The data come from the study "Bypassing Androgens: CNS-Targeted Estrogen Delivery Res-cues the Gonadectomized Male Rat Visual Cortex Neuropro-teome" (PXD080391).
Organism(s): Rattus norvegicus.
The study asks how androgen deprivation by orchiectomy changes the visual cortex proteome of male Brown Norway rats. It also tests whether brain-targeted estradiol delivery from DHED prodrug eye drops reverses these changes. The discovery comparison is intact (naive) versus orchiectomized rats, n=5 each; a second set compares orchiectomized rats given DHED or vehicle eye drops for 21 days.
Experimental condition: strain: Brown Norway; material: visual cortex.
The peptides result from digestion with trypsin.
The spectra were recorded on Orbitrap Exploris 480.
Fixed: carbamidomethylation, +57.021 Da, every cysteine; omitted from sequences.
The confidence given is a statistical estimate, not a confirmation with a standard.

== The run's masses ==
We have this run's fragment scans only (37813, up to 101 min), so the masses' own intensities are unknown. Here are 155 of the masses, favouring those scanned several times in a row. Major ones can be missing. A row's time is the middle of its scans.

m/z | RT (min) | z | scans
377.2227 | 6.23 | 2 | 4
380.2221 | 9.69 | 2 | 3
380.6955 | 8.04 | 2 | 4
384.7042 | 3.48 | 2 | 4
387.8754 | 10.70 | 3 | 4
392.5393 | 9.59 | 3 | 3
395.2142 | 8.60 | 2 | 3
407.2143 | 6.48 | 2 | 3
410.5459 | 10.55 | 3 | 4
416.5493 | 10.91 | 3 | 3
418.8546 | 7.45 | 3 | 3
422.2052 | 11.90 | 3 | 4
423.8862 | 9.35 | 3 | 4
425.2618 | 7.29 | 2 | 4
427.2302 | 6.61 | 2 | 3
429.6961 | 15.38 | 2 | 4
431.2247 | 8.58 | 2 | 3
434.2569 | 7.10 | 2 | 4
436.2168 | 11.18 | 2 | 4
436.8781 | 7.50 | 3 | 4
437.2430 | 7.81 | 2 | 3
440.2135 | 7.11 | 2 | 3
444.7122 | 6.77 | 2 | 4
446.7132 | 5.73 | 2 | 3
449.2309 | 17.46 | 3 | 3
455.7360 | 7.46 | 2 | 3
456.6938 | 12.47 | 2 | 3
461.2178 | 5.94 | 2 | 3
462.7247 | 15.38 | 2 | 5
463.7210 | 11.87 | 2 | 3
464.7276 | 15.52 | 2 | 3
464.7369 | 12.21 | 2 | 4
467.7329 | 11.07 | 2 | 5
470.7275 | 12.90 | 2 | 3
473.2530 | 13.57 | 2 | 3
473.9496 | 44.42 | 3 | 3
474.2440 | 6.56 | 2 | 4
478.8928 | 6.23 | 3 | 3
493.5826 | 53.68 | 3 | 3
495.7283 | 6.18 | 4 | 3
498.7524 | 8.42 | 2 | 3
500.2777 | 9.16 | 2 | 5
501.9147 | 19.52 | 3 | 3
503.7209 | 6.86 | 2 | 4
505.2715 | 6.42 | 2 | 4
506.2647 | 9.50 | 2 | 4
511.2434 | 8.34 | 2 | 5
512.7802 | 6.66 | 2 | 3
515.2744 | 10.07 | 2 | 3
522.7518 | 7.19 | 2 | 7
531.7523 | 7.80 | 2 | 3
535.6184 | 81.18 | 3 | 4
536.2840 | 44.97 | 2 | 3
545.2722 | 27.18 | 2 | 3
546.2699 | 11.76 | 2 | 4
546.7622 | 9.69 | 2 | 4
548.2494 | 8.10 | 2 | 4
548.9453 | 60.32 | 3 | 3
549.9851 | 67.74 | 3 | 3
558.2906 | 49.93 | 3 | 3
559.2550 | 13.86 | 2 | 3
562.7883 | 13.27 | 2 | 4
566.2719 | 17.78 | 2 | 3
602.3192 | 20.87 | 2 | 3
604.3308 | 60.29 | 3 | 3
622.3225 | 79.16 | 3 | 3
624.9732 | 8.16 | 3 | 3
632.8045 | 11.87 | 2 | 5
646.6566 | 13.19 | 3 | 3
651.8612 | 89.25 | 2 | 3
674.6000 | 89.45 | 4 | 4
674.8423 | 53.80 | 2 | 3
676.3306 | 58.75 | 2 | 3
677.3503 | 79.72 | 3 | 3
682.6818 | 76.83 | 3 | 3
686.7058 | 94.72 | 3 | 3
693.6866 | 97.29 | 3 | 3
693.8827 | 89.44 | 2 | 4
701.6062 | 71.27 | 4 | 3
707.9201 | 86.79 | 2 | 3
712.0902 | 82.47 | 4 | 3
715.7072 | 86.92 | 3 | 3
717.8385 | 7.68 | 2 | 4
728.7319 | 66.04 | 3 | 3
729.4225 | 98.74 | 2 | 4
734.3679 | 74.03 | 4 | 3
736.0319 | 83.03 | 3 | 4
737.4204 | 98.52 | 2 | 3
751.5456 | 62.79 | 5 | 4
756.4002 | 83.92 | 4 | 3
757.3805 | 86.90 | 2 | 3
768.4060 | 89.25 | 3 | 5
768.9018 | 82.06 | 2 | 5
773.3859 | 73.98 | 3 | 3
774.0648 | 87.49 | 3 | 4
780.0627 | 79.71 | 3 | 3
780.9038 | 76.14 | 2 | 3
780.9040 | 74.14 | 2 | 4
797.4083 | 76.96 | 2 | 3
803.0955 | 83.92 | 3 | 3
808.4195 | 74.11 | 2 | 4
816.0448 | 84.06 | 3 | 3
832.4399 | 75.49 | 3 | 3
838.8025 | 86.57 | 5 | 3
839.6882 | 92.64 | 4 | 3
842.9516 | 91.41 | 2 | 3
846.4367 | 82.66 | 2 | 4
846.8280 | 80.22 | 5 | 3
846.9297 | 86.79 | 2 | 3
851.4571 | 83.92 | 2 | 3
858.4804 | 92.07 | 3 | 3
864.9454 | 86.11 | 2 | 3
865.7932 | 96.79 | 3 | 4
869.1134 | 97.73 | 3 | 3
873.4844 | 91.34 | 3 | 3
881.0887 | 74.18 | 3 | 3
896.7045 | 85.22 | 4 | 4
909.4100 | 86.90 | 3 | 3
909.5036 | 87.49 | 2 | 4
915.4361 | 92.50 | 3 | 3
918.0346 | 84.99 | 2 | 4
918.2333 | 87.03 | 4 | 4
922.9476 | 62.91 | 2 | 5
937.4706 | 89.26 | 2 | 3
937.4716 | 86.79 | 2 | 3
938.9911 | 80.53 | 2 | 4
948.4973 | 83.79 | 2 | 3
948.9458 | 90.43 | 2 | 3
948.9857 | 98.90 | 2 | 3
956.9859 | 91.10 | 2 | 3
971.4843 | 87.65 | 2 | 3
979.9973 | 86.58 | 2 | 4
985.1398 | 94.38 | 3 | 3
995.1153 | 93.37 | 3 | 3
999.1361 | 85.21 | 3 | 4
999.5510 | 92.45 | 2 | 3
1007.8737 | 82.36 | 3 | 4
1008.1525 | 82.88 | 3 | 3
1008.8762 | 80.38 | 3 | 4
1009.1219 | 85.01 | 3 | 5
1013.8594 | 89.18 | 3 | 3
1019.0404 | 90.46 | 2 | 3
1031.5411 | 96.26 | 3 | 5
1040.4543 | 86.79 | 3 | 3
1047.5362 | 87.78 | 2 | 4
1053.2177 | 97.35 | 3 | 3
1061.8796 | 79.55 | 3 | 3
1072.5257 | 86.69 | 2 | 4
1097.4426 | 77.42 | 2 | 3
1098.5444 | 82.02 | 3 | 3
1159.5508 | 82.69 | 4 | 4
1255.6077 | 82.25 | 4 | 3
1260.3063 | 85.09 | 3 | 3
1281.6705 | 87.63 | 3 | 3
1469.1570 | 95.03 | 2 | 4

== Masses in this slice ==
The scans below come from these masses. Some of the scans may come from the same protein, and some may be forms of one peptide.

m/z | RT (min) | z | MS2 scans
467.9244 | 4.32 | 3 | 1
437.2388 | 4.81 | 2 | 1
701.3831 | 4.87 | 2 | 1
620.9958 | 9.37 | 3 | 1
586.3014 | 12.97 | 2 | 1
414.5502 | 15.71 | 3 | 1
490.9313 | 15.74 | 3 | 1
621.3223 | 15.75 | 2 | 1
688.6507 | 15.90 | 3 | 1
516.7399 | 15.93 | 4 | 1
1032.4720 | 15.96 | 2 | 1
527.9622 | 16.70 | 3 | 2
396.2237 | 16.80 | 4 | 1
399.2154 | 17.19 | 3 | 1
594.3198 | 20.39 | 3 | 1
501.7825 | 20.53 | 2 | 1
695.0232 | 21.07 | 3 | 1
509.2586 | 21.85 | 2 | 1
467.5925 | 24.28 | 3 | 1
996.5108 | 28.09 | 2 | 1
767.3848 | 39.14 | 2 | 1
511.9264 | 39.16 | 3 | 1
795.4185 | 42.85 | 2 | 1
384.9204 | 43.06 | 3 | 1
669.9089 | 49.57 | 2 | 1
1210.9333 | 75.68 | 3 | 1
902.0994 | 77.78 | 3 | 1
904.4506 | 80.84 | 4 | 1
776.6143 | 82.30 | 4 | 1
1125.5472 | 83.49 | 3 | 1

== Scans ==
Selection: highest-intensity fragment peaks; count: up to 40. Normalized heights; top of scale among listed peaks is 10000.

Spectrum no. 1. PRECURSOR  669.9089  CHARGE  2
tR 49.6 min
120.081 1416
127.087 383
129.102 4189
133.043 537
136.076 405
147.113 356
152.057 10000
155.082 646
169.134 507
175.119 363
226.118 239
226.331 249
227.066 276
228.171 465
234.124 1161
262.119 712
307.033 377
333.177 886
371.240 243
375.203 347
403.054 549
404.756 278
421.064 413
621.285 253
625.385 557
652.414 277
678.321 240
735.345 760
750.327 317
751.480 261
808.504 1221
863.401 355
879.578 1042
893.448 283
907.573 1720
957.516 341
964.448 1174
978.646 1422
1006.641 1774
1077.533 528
Shortlist:
1. TLRPALVGVVKDA | very strong, 99%
From: GrpE protein homolog 1, mitochondrial (Grpel1, P97576)
What each peak is: 1006.641: b10; 907.573: b9; 978.646: a10; 808.504: b8; 879.578: a9; 333.177: y3; 625.385: b12^2+; 404.756: b8^2+; 652.414: b6; 751.480: b7; 371.240: b3
Looks chimeric with: NFITQGPYENR/2 at m/z 669.83, with 175.119: y1; 262.119: b2; 375.203: b3; 678.321: y5; 735.345: y6; 863.401: y7; 964.448: y8; 1077.533: y9

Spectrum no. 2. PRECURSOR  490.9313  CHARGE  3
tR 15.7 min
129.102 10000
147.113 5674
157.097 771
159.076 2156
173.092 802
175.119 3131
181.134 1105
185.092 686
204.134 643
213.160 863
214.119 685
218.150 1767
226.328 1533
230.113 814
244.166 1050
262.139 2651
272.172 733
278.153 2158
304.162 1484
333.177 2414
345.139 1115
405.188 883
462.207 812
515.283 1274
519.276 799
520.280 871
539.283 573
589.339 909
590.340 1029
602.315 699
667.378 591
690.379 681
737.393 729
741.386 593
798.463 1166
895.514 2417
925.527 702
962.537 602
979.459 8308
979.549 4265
Shortlist:
1. SPVKEEAKSPAEAK | strong, 90%
From: Neurofilament heavy polypeptide (Nefh, P16884)
What each peak is: 129.102: y1-H2O; 147.113: y1; 218.150: y2; 515.283: y5; 157.097: a2; 602.315: y6; 185.092: b2

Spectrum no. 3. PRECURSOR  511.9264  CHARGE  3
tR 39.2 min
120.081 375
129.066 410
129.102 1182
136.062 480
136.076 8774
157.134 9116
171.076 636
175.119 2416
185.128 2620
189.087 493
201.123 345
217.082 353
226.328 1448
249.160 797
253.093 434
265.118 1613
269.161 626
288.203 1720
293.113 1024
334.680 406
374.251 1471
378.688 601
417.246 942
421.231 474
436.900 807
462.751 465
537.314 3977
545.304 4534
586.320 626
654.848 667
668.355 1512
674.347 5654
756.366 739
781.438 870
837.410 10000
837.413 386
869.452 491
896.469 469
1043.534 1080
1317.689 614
Shortlist:
1. TDPSSADKTLLEEK | weak, 60%
From: GrpE protein homolog 1, mitochondrial (Grpel1, P97576), if the peptide is right
What each peak is: 129.102: y1-H2O; 1317.689: y12; 189.087: a2; 217.082: b2
Looks chimeric with: ALYEQEIR/2 at m/z 511.27, with 175.119: y1; 185.128: b2; 288.203: y2; 417.246: y3; 545.304: y4; 674.347: y5; 837.410: y6

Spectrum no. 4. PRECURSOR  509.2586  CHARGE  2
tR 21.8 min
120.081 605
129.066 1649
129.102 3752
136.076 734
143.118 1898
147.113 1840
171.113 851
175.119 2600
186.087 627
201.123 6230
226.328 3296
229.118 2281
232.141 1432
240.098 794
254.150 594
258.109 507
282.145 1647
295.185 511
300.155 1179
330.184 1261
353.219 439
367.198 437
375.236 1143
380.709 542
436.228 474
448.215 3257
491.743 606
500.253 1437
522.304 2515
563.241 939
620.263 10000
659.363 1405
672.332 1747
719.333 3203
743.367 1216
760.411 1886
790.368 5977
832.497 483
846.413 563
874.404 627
Shortlist:
1. EQTHFTVR | very strong, 99%
From: Large ribosomal subunit protein bL12m (Mrpl12, D3ZXF9)
What each peak is: 175.119: y1; 522.304: y4; 760.411: y6; 500.253: p-H2O^2+; 659.363: y5; 330.184: y5^2+; 375.236: y3; 240.098: b2-H2O; 120.081: imm. F; 380.709: y6^2+; 258.109: b2; 436.228: y7-NH3^2+
Looks chimeric with: EVAVGDSEGR/2 at m/z 509.74, with 229.118: b2; 232.141: y2; 300.155: b3; 448.215: y4; 563.241: y5; 620.263: y6; 719.333: y7; 790.368: y8

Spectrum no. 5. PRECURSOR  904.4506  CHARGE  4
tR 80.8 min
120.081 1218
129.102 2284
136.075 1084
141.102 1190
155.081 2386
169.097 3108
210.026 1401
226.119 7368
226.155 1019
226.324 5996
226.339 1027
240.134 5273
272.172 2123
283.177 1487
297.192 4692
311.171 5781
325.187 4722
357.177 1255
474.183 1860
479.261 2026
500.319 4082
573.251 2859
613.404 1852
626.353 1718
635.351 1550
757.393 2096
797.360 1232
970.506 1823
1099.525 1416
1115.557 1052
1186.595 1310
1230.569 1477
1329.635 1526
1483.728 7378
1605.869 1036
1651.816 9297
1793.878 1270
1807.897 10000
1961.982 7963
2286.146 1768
Shortlist:
1. IQDVGLMPMGGMVPGAVPAAAPAPEAAEEEDLPKQK | strong, 90%
From: Large ribosomal subunit protein bL12m (Mrpl12, D3ZXF9)
What each peak is: 1807.897: p^2+; 1651.816: y15; 1961.982: y19; 226.119: int(PGA); 311.171: int(PAAA); 240.134: int(PAA); 325.187: int(VPGA); 500.319: y4; 573.251: int(PMGGMV); 129.102: y1-H2O; 757.393: b7; 479.261: int(PAAAPA); 474.183: int(PMGGM); 613.404: y5; 2286.146: y23; 626.353: b6; 1329.635: b13; 1230.569: b12; 1099.525: b11; 1186.595: y10; 1793.878: y17; 357.177: b3; 1115.557: y9

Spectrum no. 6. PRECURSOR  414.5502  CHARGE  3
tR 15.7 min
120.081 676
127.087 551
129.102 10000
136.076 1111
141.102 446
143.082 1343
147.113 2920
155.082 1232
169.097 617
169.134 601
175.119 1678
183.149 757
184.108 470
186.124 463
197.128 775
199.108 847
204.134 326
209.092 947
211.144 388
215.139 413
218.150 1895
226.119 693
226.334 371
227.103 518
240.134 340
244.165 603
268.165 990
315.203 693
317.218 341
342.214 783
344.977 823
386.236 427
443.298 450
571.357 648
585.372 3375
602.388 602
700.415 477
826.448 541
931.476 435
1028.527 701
Shortlist:
1. KAAAPEEETPAK | strong, 90%
From: Neurofilament heavy polypeptide (Nefh, P16884)
What each peak is: 129.102: y1-H2O; 147.113: y1; 218.150: y2; 342.214: b4; 315.203: y3; 127.087: b3-H2O^2+

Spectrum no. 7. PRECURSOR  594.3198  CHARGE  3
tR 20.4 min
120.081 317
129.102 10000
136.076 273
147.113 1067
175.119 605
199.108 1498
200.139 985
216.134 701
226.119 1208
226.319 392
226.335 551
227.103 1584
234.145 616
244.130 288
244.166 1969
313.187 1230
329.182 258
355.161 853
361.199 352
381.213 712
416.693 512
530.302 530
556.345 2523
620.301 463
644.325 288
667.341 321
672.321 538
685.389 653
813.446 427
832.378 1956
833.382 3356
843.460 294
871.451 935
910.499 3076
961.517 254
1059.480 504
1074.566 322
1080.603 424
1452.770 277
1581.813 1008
Shortlist:
1. AKEEDKGLPQEPSKPK | very strong, 99%
From: Neurofilament heavy polypeptide (Nefh, P16884)
What each peak is: 129.102: y1-H2O; 910.499: y8; 556.345: y5; 244.166: y2; 313.187: int(PSK); 147.113: y1; 1581.813: y14; 200.139: b2; 871.451: b8; 685.389: y6; 813.446: y7; 1080.603: y10; 667.341: int(PQEPSK); 843.460: a8; 1452.770: y13; 329.182: b3
Looks chimeric with: GAPEPDTQESR/2 at m/z 593.77, with 175.119: y1; 226.119: b3; 355.161: b4; 620.301: y5; 832.378: y7

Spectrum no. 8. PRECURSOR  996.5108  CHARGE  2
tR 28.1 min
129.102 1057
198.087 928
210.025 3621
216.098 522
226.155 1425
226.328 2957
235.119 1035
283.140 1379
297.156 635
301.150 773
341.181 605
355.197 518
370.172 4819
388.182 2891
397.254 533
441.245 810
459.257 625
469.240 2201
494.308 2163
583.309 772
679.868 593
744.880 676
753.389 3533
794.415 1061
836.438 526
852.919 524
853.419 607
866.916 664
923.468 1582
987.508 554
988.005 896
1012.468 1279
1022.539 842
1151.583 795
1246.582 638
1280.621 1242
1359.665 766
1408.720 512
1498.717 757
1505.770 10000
Shortlist:
1. ATQSVPKEEVSNNNPHLK | very strong, 99%
From: GrpE protein homolog 1, mitochondrial (Grpel1, P97576)
What each peak is: 1505.770: y13; 370.172: b4-H2O; 753.389: y13^2+; 388.182: b4; 469.240: b5-H2O; 494.308: y4; 923.468: y8; 226.155: int(PK); 283.140: b3-H2O; 1280.621: y11; 794.415: y14-NH3^2+; 129.102: y1-H2O; 235.119: int(PH); 198.087: int(QS-H2O); 988.005: p-NH3^2+; 1022.539: y9; 1151.583: y10; 301.150: b3; 583.309: int(PKEEV); 1498.717: b14; 744.880: y13-NH3^2+; 866.916: b16^2+; 987.508: p-H2O^2+; 397.254: y3; 836.438: y7; 216.098: int(QS); 355.197: int(PKE); 1408.720: y12

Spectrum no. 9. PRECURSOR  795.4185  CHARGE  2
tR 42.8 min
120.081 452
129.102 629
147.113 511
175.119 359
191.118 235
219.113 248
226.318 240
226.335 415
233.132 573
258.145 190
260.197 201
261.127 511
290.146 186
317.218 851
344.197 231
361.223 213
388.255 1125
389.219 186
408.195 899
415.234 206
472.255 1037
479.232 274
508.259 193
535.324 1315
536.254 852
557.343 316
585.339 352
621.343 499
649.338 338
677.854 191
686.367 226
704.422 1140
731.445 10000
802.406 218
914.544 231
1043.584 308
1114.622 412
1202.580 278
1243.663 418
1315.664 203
Shortlist:
1. FAQEAEAARVELQK | very strong, 99%
From: Neurofilament heavy polypeptide (Nefh, P16884)
What each peak is: 388.255: y3; 129.102: y1-H2O; 147.113: y1; 120.081: imm. F; 1243.663: y11; 1114.622: y10; 1043.584: y9; 1202.580: b11; 219.113: b2; 191.118: a2; 914.544: y8; 686.367: y12^2+; 1315.664: b12; 677.854: y12-NH3^2+; 258.145: y2-NH3

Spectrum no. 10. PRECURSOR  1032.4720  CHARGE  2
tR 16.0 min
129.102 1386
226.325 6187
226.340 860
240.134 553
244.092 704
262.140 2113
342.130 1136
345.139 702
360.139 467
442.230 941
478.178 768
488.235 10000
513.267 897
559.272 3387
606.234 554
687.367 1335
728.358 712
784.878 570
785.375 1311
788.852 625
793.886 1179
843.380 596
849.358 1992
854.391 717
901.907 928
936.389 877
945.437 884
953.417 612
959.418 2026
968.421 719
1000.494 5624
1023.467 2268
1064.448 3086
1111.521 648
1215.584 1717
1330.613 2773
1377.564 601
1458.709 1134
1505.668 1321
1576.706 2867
Shortlist:
1. SSSTDQKDSQPSEKAPEDK | very strong, 99%
From: Neurofilament heavy polypeptide (Nefh, P16884)
What each peak is: 488.235: y4; 1000.494: y9; 559.272: y5; 1064.448: b10; 1576.706: b15; 1330.613: y12; 1023.467: p-H2O^2+; 262.140: y2; 959.418: b18^2+; 849.358: b8; 1215.584: y11; 129.102: y1-H2O; 687.367: y6; 1505.668: b14; 785.375: y14-NH3^2+; 793.886: y14^2+; 342.130: int(PED); 1458.709: y13; 442.230: int(PSEK); 901.907: b17^2+; 513.267: int(PSEKA); 945.437: y17^2+; 936.389: b9; 478.178: b5; 244.092: b3-H2O; 345.139: b4-H2O; 1111.521: y10-NH3; 788.852: b15^2+; 1377.564: b13; 784.878: y14-H2O^2+; 606.234: b6

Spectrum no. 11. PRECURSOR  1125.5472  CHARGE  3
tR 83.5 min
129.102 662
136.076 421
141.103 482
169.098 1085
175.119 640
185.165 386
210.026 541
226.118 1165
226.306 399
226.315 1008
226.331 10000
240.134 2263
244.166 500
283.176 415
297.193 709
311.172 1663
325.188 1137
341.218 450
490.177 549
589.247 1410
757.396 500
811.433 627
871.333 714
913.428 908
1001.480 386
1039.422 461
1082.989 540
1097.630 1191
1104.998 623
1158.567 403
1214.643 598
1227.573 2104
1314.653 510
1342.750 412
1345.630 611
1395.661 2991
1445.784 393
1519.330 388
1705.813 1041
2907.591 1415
Shortlist:
1. IQDVGLMPMGGM(+15.99)VPGAVPAAAPAPEAAEEEDLPK | very weak, 35%
2. IQDVGLMPM(+15.99)GGMVPGAVPAAAPAPEAAEEEDLPK | very weak, 25%
The fragments leave the site open.
From: Large ribosomal subunit protein bL12m (Mrpl12, D3ZXF9), if the peptide is right
What each peak is for the first candidate: 1395.661: y13; 240.134: int(PAA); 1227.573: y11; 311.172: int(PAAA); 589.247: int(PMGGM(+15.99)V); 226.118: int(PGA); 325.188: int(VPGA); 1705.813: y17; 129.102: y1-H2O; 1345.630: b13; 490.177: int(PMGGM(+15.99)); 244.166: y2; 757.396: b7; 1158.567: y24-NH3^2+; 1001.480: y9

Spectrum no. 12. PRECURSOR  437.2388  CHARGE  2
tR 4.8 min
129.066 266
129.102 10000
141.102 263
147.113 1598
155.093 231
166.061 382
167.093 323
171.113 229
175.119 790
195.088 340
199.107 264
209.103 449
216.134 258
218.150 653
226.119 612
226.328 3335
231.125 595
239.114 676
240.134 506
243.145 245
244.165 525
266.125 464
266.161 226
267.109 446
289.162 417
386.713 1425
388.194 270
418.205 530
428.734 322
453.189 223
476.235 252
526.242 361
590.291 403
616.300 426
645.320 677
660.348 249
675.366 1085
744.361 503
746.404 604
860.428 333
Shortlist:
1. TPAKEEAK | very strong, 99%
From: Neurofilament heavy polypeptide (Nefh, P16884)
What each peak is: 129.102: y1-H2O; 147.113: y1; 386.713: y7^2+; 675.366: y6; 218.150: y2; 199.107: b2; 476.235: y4; 171.113: a2

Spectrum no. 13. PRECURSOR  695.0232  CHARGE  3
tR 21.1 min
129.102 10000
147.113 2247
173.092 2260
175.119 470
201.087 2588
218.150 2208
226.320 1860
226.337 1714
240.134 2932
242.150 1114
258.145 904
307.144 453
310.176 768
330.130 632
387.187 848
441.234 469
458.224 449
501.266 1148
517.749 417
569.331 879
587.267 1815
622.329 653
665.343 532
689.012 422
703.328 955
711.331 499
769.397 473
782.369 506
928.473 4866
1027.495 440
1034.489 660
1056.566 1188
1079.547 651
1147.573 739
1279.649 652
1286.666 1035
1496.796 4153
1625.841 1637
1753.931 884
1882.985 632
Shortlist:
1. AEEKEPLTEKPKDSPGEAK | very strong, 99%
From: Neurofilament heavy polypeptide (Nefh, P16884)
What each peak is: 129.102: y1-H2O; 928.473: y9; 1496.796: y14; 240.134: int(EK-H2O); 201.087: b2; 173.092: a2; 147.113: y1; 218.150: y2; 587.267: b5; 1625.841: y15; 1056.566: y10; 501.266: y5; 1286.666: y12; 703.328: y7; 258.145: int(EK); 1753.931: y16; 569.331: int(PLTEK); 387.187: y4-NH3; 330.130: b3; 1882.985: y17; 441.234: int(EPLT); 458.224: b4; 1027.495: b9

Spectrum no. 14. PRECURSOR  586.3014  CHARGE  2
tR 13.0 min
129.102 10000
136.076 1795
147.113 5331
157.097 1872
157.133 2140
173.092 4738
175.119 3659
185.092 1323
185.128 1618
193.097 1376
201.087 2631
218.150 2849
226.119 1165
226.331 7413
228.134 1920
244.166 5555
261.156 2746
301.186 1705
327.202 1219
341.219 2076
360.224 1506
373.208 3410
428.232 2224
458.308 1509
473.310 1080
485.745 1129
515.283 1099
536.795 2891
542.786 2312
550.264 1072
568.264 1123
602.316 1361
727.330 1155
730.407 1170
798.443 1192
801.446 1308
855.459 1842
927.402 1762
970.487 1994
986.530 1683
Shortlist:
1. SPGEAKSPAEAK | very strong, 99%
From: Neurofilament heavy polypeptide (Nefh, P16884)
What each peak is: 129.102: y1-H2O; 147.113: y1; 218.150: y2; 542.786: y11^2+; 970.487: y10-NH3; 157.097: a2; 602.316: y6; 185.092: b2; 801.446: y8; 730.407: y7; 485.745: y10-NH3^2+; 515.283: y5

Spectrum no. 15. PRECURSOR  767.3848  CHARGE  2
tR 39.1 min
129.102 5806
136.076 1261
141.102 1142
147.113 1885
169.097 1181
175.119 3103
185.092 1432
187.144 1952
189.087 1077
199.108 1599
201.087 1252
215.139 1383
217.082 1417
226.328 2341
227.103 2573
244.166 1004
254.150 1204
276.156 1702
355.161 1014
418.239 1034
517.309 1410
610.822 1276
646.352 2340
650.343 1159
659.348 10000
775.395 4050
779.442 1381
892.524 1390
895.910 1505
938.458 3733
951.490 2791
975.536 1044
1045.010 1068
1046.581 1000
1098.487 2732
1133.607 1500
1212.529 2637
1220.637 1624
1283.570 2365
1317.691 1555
Shortlist:
1. TDPSSADKTLLEEK | very strong, 99%
From: GrpE protein homolog 1, mitochondrial (Grpel1, P97576)
What each peak is: 659.348: y12^2+; 129.102: y1-H2O; 147.113: y1; 276.156: y2; 1220.637: y11; 1317.691: y12; 1133.607: y10; 217.082: b2; 610.822: y11^2+; 650.343: y12-H2O^2+; 189.087: a2; 975.536: y8; 1046.581: y9

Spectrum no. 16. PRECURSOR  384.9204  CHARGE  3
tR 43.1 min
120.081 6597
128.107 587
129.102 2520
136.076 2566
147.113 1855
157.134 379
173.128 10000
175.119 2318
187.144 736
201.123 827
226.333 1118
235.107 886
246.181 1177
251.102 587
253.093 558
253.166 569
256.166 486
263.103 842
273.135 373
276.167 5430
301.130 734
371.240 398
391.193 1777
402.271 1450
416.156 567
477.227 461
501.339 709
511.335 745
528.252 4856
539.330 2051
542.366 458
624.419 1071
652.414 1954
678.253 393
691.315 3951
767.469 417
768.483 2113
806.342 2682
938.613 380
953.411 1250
Relative to scan 1, the neutral mass is about 186.06 Da lighter. Recurring here: scan 1's b3 and b6. Shifted by that mass: scan 1's y3 to 147.113 (y1 here).
Shortlist:
1. TLRPALVGVVK | very strong, 99%
From: GrpE protein homolog 1, mitochondrial (Grpel1, P97576)
What each peak is: 173.128: y3^2+; 129.102: y1-H2O; 539.330: b5; 652.414: b6; 147.113: y1; 402.271: y4; 246.181: y2; 624.419: a6; 511.335: a5; 187.144: a2; 501.339: y5; 256.166: int(VGV); 371.240: b3; 938.613: y9

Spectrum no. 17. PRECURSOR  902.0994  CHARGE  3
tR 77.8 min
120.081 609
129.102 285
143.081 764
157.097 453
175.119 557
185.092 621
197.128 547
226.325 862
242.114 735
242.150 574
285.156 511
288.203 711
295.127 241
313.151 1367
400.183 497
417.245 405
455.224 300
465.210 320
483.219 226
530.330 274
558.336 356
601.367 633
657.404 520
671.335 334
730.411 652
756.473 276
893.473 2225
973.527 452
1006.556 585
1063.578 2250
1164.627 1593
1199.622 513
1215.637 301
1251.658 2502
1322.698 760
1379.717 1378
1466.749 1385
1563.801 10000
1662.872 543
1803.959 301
Shortlist:
1. GAGAASSTDSLDTLSNGPEGCVVAAVAAR | weak, 60%
From: a variant or close relative of Neurofilament heavy polypeptide (Nefh, P16884), if the peptide is right
What each peak is: 175.119: y1; 657.404: y7; 1199.622: y12; 973.527: y10; 558.336: y6; 756.473: y8
Looks chimeric with: AAVPSGASTGIYEALELR/2 at m/z 902.97, with 143.081: b2; 242.150: b3; 288.203: y2; 417.245: y3; 530.330: y4; 601.367: y5; 730.411: y6; 893.473: y7; 1006.556: y8; 1063.578: y9; 1164.627: y10; 1251.658: y11; 1322.698: y12; 1379.717: y13; 1466.749: y14; 1563.801: y15; 1662.872: y16

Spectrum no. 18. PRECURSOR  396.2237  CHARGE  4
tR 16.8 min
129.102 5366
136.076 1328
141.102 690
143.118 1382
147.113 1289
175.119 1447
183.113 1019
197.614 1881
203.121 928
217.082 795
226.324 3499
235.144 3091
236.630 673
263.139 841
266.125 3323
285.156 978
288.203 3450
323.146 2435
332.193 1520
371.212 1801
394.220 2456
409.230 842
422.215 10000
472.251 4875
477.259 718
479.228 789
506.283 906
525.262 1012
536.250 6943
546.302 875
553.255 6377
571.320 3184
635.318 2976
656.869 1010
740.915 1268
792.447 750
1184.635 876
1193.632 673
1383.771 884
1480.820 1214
Compared with scan 12, this peptide measures about 708.40 Da heavier. Moved by the same mass, divided by the ion's charge: scan 12's y4 to 1184.635 (y10 here), y6 to 1383.771 (y12 here), y7^2+ to 740.915 (y13^2+ here).
Shortlist:
1. TPAKEEAKRPADIR | very strong, 99%
From: Neurofilament heavy polypeptide (Nefh, P16884)
What each peak is: 288.203: y2; 571.320: y5; 175.119: y1; 740.915: y13^2+; 1480.820: y13; 656.869: y11^2+; 506.283: b9^2+; 1383.771: y12; 1184.635: y10

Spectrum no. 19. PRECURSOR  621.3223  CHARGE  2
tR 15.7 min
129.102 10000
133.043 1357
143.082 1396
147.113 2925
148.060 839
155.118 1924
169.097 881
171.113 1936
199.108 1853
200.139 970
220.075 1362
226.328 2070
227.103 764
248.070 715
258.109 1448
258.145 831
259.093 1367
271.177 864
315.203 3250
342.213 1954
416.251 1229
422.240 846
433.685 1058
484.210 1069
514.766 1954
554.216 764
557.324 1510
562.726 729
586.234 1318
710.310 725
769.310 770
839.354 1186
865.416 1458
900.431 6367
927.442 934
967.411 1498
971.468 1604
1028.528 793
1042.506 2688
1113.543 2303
The same neutral mass as scan 6, at another charge and at about the same time. The peaks in common include scan 6's b4, y1 and y3.
Shortlist:
1. KAAAPEEETPAK | very strong, 99%
From: Neurofilament heavy polypeptide (Nefh, P16884)
What each peak is: 129.102: y1-H2O; 900.431: y8; 315.203: y3; 147.113: y1; 1042.506: y10; 1113.543: y11; 342.213: b4; 971.468: y9; 586.234: int(PEEET); 416.251: y4; 200.139: b2; 927.442: b9; 271.177: b3; 422.240: b5-NH3

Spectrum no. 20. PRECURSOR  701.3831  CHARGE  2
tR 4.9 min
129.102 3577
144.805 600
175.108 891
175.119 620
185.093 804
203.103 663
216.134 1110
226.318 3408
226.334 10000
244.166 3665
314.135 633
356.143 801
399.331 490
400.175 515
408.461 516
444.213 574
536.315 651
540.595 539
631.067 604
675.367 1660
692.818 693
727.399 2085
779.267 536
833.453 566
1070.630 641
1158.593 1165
Shortlist:
1. TTESKKPEEKPK | strong, 90%
From: Neurofilament heavy polypeptide (Nefh, P16884)
What each peak is: 244.166: y2; 129.102: y1-H2O; 727.399: y6; 675.367: b6; 1158.593: b10; 175.108: a2; 185.093: b2-H2O; 356.143: int(PEE); 203.103: b2; 1070.630: y9; 314.135: b3-H2O

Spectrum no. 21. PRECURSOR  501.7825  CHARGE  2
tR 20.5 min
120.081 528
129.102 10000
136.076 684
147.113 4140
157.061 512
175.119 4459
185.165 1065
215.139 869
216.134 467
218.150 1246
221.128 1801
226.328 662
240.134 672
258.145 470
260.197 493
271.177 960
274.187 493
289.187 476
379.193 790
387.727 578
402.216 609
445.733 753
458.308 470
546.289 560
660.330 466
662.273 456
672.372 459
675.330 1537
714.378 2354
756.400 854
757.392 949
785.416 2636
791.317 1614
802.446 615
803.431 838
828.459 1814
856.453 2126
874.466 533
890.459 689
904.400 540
Shortlist:
1. LDRLSEAAK | very strong, 99%
From: Neurofilament heavy polypeptide (Nefh, P16884)
What each peak is: 129.102: y1-H2O; 147.113: y1; 785.416: b7; 714.378: b6; 856.453: b8; 828.459: a8; 218.150: y2; 271.177: y3-H2O; 387.727: y7^2+; 289.187: y3

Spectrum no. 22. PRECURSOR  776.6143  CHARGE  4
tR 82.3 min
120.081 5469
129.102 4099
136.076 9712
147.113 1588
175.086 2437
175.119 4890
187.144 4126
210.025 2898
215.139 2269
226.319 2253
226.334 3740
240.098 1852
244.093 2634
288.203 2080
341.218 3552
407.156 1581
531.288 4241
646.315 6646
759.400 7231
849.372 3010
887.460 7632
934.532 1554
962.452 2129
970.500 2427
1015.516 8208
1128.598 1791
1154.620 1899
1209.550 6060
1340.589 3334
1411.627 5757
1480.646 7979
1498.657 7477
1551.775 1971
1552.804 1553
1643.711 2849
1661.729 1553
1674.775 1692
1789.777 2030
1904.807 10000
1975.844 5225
Shortlist:
1. SELEDRHQVDMASYQDAIQQLDNELR | very strong, 99%
From: Neurofilament heavy polypeptide (Nefh, P16884)
What each peak is: 1904.807: b16; 136.076: imm. Y; 1015.516: y8; 1480.646: b13-H2O; 887.460: y7; 1498.657: b13; 759.400: y6; 646.315: y5; 1209.550: b10; 1411.627: b12; 1975.844: b17; 175.119: y1; 531.288: y4; 1340.589: b11; 1643.711: b14-H2O; 244.093: int(QD); 288.203: y2; 1789.777: b15; 1128.598: y9; 407.156: int(YQD); 1661.729: b14

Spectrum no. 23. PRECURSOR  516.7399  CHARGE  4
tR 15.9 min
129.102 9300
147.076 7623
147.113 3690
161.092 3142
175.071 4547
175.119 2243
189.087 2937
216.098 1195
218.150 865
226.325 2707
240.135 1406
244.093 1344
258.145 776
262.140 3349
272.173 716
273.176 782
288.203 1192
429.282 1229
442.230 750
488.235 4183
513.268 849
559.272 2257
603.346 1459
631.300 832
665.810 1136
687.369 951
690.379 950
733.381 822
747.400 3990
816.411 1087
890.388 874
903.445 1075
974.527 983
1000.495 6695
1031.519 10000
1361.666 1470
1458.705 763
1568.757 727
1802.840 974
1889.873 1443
Same neutral mass as scan 10, at another charge and at about the same time. Recurring here: that scan's y2, y4, y5, y6, y9 and y13.
Shortlist:
1. SSSTDQKDSQPSEKAPEDK | very strong, 99%
From: Neurofilament heavy polypeptide (Nefh, P16884)
What each peak is: 129.102: y1-H2O; 147.076: a2; 1000.495: y9; 175.071: b2; 488.235: y4; 147.113: y1; 262.140: y2; 161.092: int(ST-CO); 189.087: int(ST); 559.272: y5; 1889.873: y17; 240.135: int(EK-H2O); 244.093: b3-H2O; 216.098: int(SQ); 665.810: y12^2+; 816.411: y7; 903.445: y8; 1802.840: y16; 687.369: y6; 513.268: int(PSEKA); 258.145: int(EK); 1458.705: y13; 442.230: int(PSEK); 1568.757: y14-H2O

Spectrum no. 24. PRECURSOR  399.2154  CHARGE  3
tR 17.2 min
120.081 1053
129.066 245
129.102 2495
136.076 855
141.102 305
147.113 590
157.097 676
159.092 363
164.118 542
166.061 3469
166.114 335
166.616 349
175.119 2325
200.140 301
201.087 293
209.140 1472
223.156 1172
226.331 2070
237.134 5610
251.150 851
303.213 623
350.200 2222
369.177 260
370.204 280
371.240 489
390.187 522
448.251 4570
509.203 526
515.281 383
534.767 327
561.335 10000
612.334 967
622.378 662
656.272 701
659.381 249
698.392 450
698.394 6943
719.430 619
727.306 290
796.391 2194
Shortlist:
1. SPAEAKPPAEAK | strong, 90%
From: Neurofilament heavy polypeptide (Nefh, P16884)
What each peak is: 129.102: y1-H2O; 612.334: y6; 157.097: a2; 147.113: y1; 515.281: y5; 200.140: y2-H2O; 370.204: y11^3+

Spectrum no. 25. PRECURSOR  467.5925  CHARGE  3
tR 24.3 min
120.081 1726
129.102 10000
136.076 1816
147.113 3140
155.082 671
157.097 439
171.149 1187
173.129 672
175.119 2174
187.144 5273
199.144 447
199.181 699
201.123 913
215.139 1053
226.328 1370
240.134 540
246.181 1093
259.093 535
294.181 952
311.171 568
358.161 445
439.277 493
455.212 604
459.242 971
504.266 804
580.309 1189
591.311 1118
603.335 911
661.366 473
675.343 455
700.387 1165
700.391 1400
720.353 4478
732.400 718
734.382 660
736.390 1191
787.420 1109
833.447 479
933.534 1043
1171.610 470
Shortlist:
1. KEEVKSPVEEVK | very strong, 99%
From: Neurofilament heavy polypeptide (Nefh, P16884)
What each peak is: 129.102: y1-H2O; 147.113: y1; 700.387: y6; 787.420: y7; 246.181: y2; 603.335: y5; 504.266: y4; 240.134: b2-H2O

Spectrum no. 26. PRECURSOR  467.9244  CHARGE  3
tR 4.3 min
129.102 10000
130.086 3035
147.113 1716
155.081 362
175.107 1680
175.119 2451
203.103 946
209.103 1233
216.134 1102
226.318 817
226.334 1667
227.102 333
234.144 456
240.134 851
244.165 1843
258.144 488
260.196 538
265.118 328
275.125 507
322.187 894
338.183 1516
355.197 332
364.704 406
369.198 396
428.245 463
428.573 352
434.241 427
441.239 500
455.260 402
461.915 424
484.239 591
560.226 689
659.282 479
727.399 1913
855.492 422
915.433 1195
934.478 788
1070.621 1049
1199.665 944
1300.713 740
Same neutral mass as scan 20, in a different charge state. Recurring here: that scan's b2, y2, y6 and y9.
Shortlist:
1. TTESKKPEEKPK | very strong, 99%
From: Neurofilament heavy polypeptide (Nefh, P16884)
What each peak is: 129.102: y1-H2O; 130.086: y1-NH3; 727.399: y6; 244.165: y2; 147.113: y1; 175.107: a2; 1070.621: y9; 203.103: b2; 1199.665: y10; 1300.713: y11; 484.239: int(KPEE); 434.241: y11^3+; 855.492: y7; 355.197: y6-H2O^2+

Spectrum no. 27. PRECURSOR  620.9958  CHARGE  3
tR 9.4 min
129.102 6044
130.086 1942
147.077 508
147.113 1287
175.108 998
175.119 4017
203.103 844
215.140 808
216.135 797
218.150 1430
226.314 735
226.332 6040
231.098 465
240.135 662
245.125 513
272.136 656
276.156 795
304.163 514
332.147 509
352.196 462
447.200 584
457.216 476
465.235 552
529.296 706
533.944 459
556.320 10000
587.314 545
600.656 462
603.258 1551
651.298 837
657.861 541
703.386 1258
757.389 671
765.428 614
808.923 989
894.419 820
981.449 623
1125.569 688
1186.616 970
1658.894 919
Relative to scan 20, this peptide measures about 459.21 Da heavier. Shared peaks include that scan's b2. Shifted by that mass: scan 20's y2 to 703.386 (y6 here), y6 to 1186.616 (y10 here).
Shortlist:
1. TTESKKPEEKPKMEAK | strong, 90%
From: Neurofilament heavy polypeptide (Nefh, P16884)
What each peak is: 129.102: y1-H2O; 130.086: y1-NH3; 218.150: y2; 147.113: y1; 703.386: y6; 175.108: a2; 1186.616: y10; 1658.894: y14; 203.103: b2; 765.428: y13^2+; 587.314: y15^3+; 657.861: y11^2+; 332.147: b3; 352.196: y6^2+

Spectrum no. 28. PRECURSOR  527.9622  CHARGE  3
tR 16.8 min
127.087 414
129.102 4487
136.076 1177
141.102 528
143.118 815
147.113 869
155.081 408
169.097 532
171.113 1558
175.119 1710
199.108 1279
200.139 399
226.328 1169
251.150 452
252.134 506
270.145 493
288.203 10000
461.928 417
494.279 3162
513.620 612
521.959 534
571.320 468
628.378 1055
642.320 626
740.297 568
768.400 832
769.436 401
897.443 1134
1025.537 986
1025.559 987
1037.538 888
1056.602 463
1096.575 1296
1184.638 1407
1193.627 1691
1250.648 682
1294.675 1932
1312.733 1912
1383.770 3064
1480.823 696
Same neutral mass as scan 18, at another charge and at about the same time. Shared peaks include scan 18's y1, y2, y5, y10, y12 and y13.
Shortlist:
1. TPAKEEAKRPADIR | very strong, 99%
From: Neurofilament heavy polypeptide (Nefh, P16884)
What each peak is: 288.203: y2; 494.279: y13^3+; 1383.770: y12; 1294.675: b12; 1312.733: y11; 175.119: y1; 171.113: a2; 1184.638: y10; 199.108: b2; 1480.823: y13; 521.959: p-H2O^3+; 169.097: int(PA); 141.102: int(PA-CO); 252.134: b3-H2O; 270.145: b3; 571.320: y5; 461.928: y12^3+; 200.139: int(AK)

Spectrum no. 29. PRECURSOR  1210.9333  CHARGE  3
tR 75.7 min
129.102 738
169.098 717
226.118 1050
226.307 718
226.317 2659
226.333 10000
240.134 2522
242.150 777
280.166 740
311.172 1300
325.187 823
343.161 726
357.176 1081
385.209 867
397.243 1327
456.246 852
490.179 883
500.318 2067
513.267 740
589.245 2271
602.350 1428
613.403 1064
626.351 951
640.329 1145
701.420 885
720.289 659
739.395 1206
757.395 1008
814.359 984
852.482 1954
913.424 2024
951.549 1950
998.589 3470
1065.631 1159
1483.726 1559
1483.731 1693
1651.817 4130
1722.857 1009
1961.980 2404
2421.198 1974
Relative to scan 5, this peptide measures about 16.00 Da heavier. The peaks in common include scan 5's b3, b6, b7, y4, y5, y15 and y19.
Shortlist:
1. IQDVGLMPMGGM(+15.99)VPGAVPAAAPAPEAAEEEDLPKQK | weak, 55%
2. IQDVGLMPM(+15.99)GGMVPGAVPAAAPAPEAAEEEDLPKQK | very weak, 35%
The fragments leave the site open.
From: Large ribosomal subunit protein bL12m (Mrpl12, D3ZXF9)
What each peak is for the first candidate: 1651.817: y15; 240.134: int(PAA); 1961.980: y19; 589.245: int(PMGGM(+15.99)V); 500.318: y4; 1483.726: y13; 311.172: int(PAAA); 357.176: b3; 613.403: y5; 226.118: int(PGA); 1722.857: y16; 757.395: b7; 626.351: b6; 490.179: int(PMGGM(+15.99)); 385.209: int(DVGL); 456.246: b4; 325.187: int(VPGA); 242.150: b2; 513.267: b5; 129.102: y1-H2O; 343.161: int(QDV)

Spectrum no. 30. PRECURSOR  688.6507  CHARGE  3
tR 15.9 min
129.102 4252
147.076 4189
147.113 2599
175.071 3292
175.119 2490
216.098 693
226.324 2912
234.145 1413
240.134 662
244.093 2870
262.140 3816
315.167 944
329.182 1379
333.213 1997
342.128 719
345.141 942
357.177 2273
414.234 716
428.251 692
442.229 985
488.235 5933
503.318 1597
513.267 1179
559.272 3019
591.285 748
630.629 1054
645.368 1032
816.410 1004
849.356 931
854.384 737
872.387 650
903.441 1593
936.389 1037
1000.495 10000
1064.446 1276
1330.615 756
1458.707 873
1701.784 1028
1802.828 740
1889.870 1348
Same neutral mass as scan 23, at another charge and at about the same time. Shared peaks include that scan's y2, y4, y5, y7, y8, y9, y13 and y17.
Shortlist:
1. SSSTDQKDSQPSEKAPEDK | very strong, 99%
From: Neurofilament heavy polypeptide (Nefh, P16884)
What each peak is: 1000.495: y9; 488.235: y4; 129.102: y1-H2O; 147.076: a2; 262.140: y2; 175.071: b2; 559.272: y5; 244.093: b3-H2O; 147.113: y1; 903.441: y8; 329.182: int(EKA); 1889.870: y17; 1064.446: b10; 513.267: int(PSEKA); 630.629: y17^3+; 936.389: b9; 1701.784: y15; 816.410: y7; 442.229: int(PSEK); 345.141: b4-H2O; 849.356: b8; 1458.707: y13; 1330.615: y12; 342.128: int(PED); 216.098: int(SQ)

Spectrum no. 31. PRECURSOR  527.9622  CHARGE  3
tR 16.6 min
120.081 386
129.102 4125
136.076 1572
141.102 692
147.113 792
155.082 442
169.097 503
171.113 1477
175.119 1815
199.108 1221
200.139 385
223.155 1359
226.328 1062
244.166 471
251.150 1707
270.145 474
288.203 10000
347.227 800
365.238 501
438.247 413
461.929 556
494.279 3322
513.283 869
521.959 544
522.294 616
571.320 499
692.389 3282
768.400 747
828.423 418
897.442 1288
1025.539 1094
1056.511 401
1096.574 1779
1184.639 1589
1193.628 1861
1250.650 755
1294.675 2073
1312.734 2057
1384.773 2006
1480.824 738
The same precursor as scan 28 and at about the same time. Recurring here: that scan's y1, y2, y5, y10, y11, y12^3+, y13 and y13^3+.
Shortlist:
1. TPAKEEAKRPADIR | very strong, 99%
From: Neurofilament heavy polypeptide (Nefh, P16884)
What each peak is: 288.203: y2; 494.279: y13^3+; 692.389: y12^2+; 1294.675: b12; 1312.734: y11; 175.119: y1; 1184.639: y10; 171.113: a2; 199.108: b2; 1480.824: y13; 141.102: int(PA-CO); 522.294: p-H2O^3+ iso1; 461.929: y12^3+; 521.959: p-H2O^3+; 169.097: int(PA); 571.320: y5; 270.145: b3; 438.247: y11^3+; 200.139: int(AK)

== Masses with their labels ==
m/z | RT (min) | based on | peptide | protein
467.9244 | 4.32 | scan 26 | TTESKKPEEKPK | Nefh
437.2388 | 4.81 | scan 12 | TPAKEEAK | Nefh
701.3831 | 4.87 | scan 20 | TTESKKPEEKPK | Nefh
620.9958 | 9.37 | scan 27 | TTESKKPEEKPKMEAK | Nefh
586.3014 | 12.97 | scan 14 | SPGEAKSPAEAK | Nefh
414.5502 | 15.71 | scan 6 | KAAAPEEETPAK | Nefh
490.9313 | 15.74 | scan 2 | SPVKEEAKSPAEAK | Nefh
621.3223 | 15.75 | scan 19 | KAAAPEEETPAK | Nefh
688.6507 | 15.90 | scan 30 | SSSTDQKDSQPSEKAPEDK | Nefh
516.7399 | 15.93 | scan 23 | SSSTDQKDSQPSEKAPEDK | Nefh
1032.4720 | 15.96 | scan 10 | SSSTDQKDSQPSEKAPEDK | Nefh
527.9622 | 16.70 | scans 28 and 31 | TPAKEEAKRPADIR | Nefh
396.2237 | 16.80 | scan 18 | TPAKEEAKRPADIR | Nefh
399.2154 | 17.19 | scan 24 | SPAEAKPPAEAK | Nefh
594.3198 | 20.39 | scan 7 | AKEEDKGLPQEPSKPK | Nefh
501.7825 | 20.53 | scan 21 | LDRLSEAAK | Nefh
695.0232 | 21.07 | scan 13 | AEEKEPLTEKPKDSPGEAK | Nefh
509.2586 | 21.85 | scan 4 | EQTHFTVR | Mrpl12
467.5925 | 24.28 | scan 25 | KEEVKSPVEEVK | Nefh
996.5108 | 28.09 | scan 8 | ATQSVPKEEVSNNNPHLK | Grpel1
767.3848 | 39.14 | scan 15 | TDPSSADKTLLEEK | Grpel1
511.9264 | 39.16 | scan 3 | TDPSSADKTLLEEK (uncertain) | Grpel1, if the peptide is right
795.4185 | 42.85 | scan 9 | FAQEAEAARVELQK | Nefh
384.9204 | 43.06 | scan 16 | TLRPALVGVVK | Grpel1
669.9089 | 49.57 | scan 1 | TLRPALVGVVKDA | Grpel1
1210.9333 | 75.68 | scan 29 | IQDVGLMPMGGM(+15.99)VPGAVPAAAPAPEAAEEEDLPKQK (site uncertain) | Mrpl12
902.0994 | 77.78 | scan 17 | GAGAASSTDSLDTLSNGPEGCVVAAVAAR (uncertain) | a variant or close relative of Nefh, if the peptide is right
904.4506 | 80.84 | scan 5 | IQDVGLMPMGGMVPGAVPAAAPAPEAAEEEDLPKQK | Mrpl12
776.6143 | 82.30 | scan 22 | SELEDRHQVDMASYQDAIQQLDNELR | Nefh
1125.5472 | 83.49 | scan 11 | IQDVGLMPMGGM(+15.99)VPGAVPAAAPAPEAAEEEDLPK (only a guess) | Mrpl12, if the peptide is right

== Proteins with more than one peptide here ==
- Scans 1, 8, 15 and 16: 4 peptides of GrpE protein homolog 1, mitochondrial (Grpel1, P97576). These scans cover residues 51-64, 121-138 and 205-217 of its 217 residues. Scan 3 may belong here too.
- Scans 2, 6, 7, 9, 10, 12, 13, 14, 18, 19, 20, 21, 22, 23, 24, 25, 26, 27, 28, 30 and 31: 15 peptides of Neurofilament heavy polypeptide (Nefh, P16884). These scans cover residues 201-214, 293-301, 343-368, 508-521, 594-605, 720-731, 832-845, 875-886, 924-942, 950-961, 1010-1041 and 1048-1066 of its 1072 residues. Scan 17 may belong here too.
- Scans 4, 5 and 29: 2 peptides of Large ribosomal subunit protein bL12m (Mrpl12, D3ZXF9). These scans cover residues 168-211 of its 276 residues. Scan 11 may belong here too.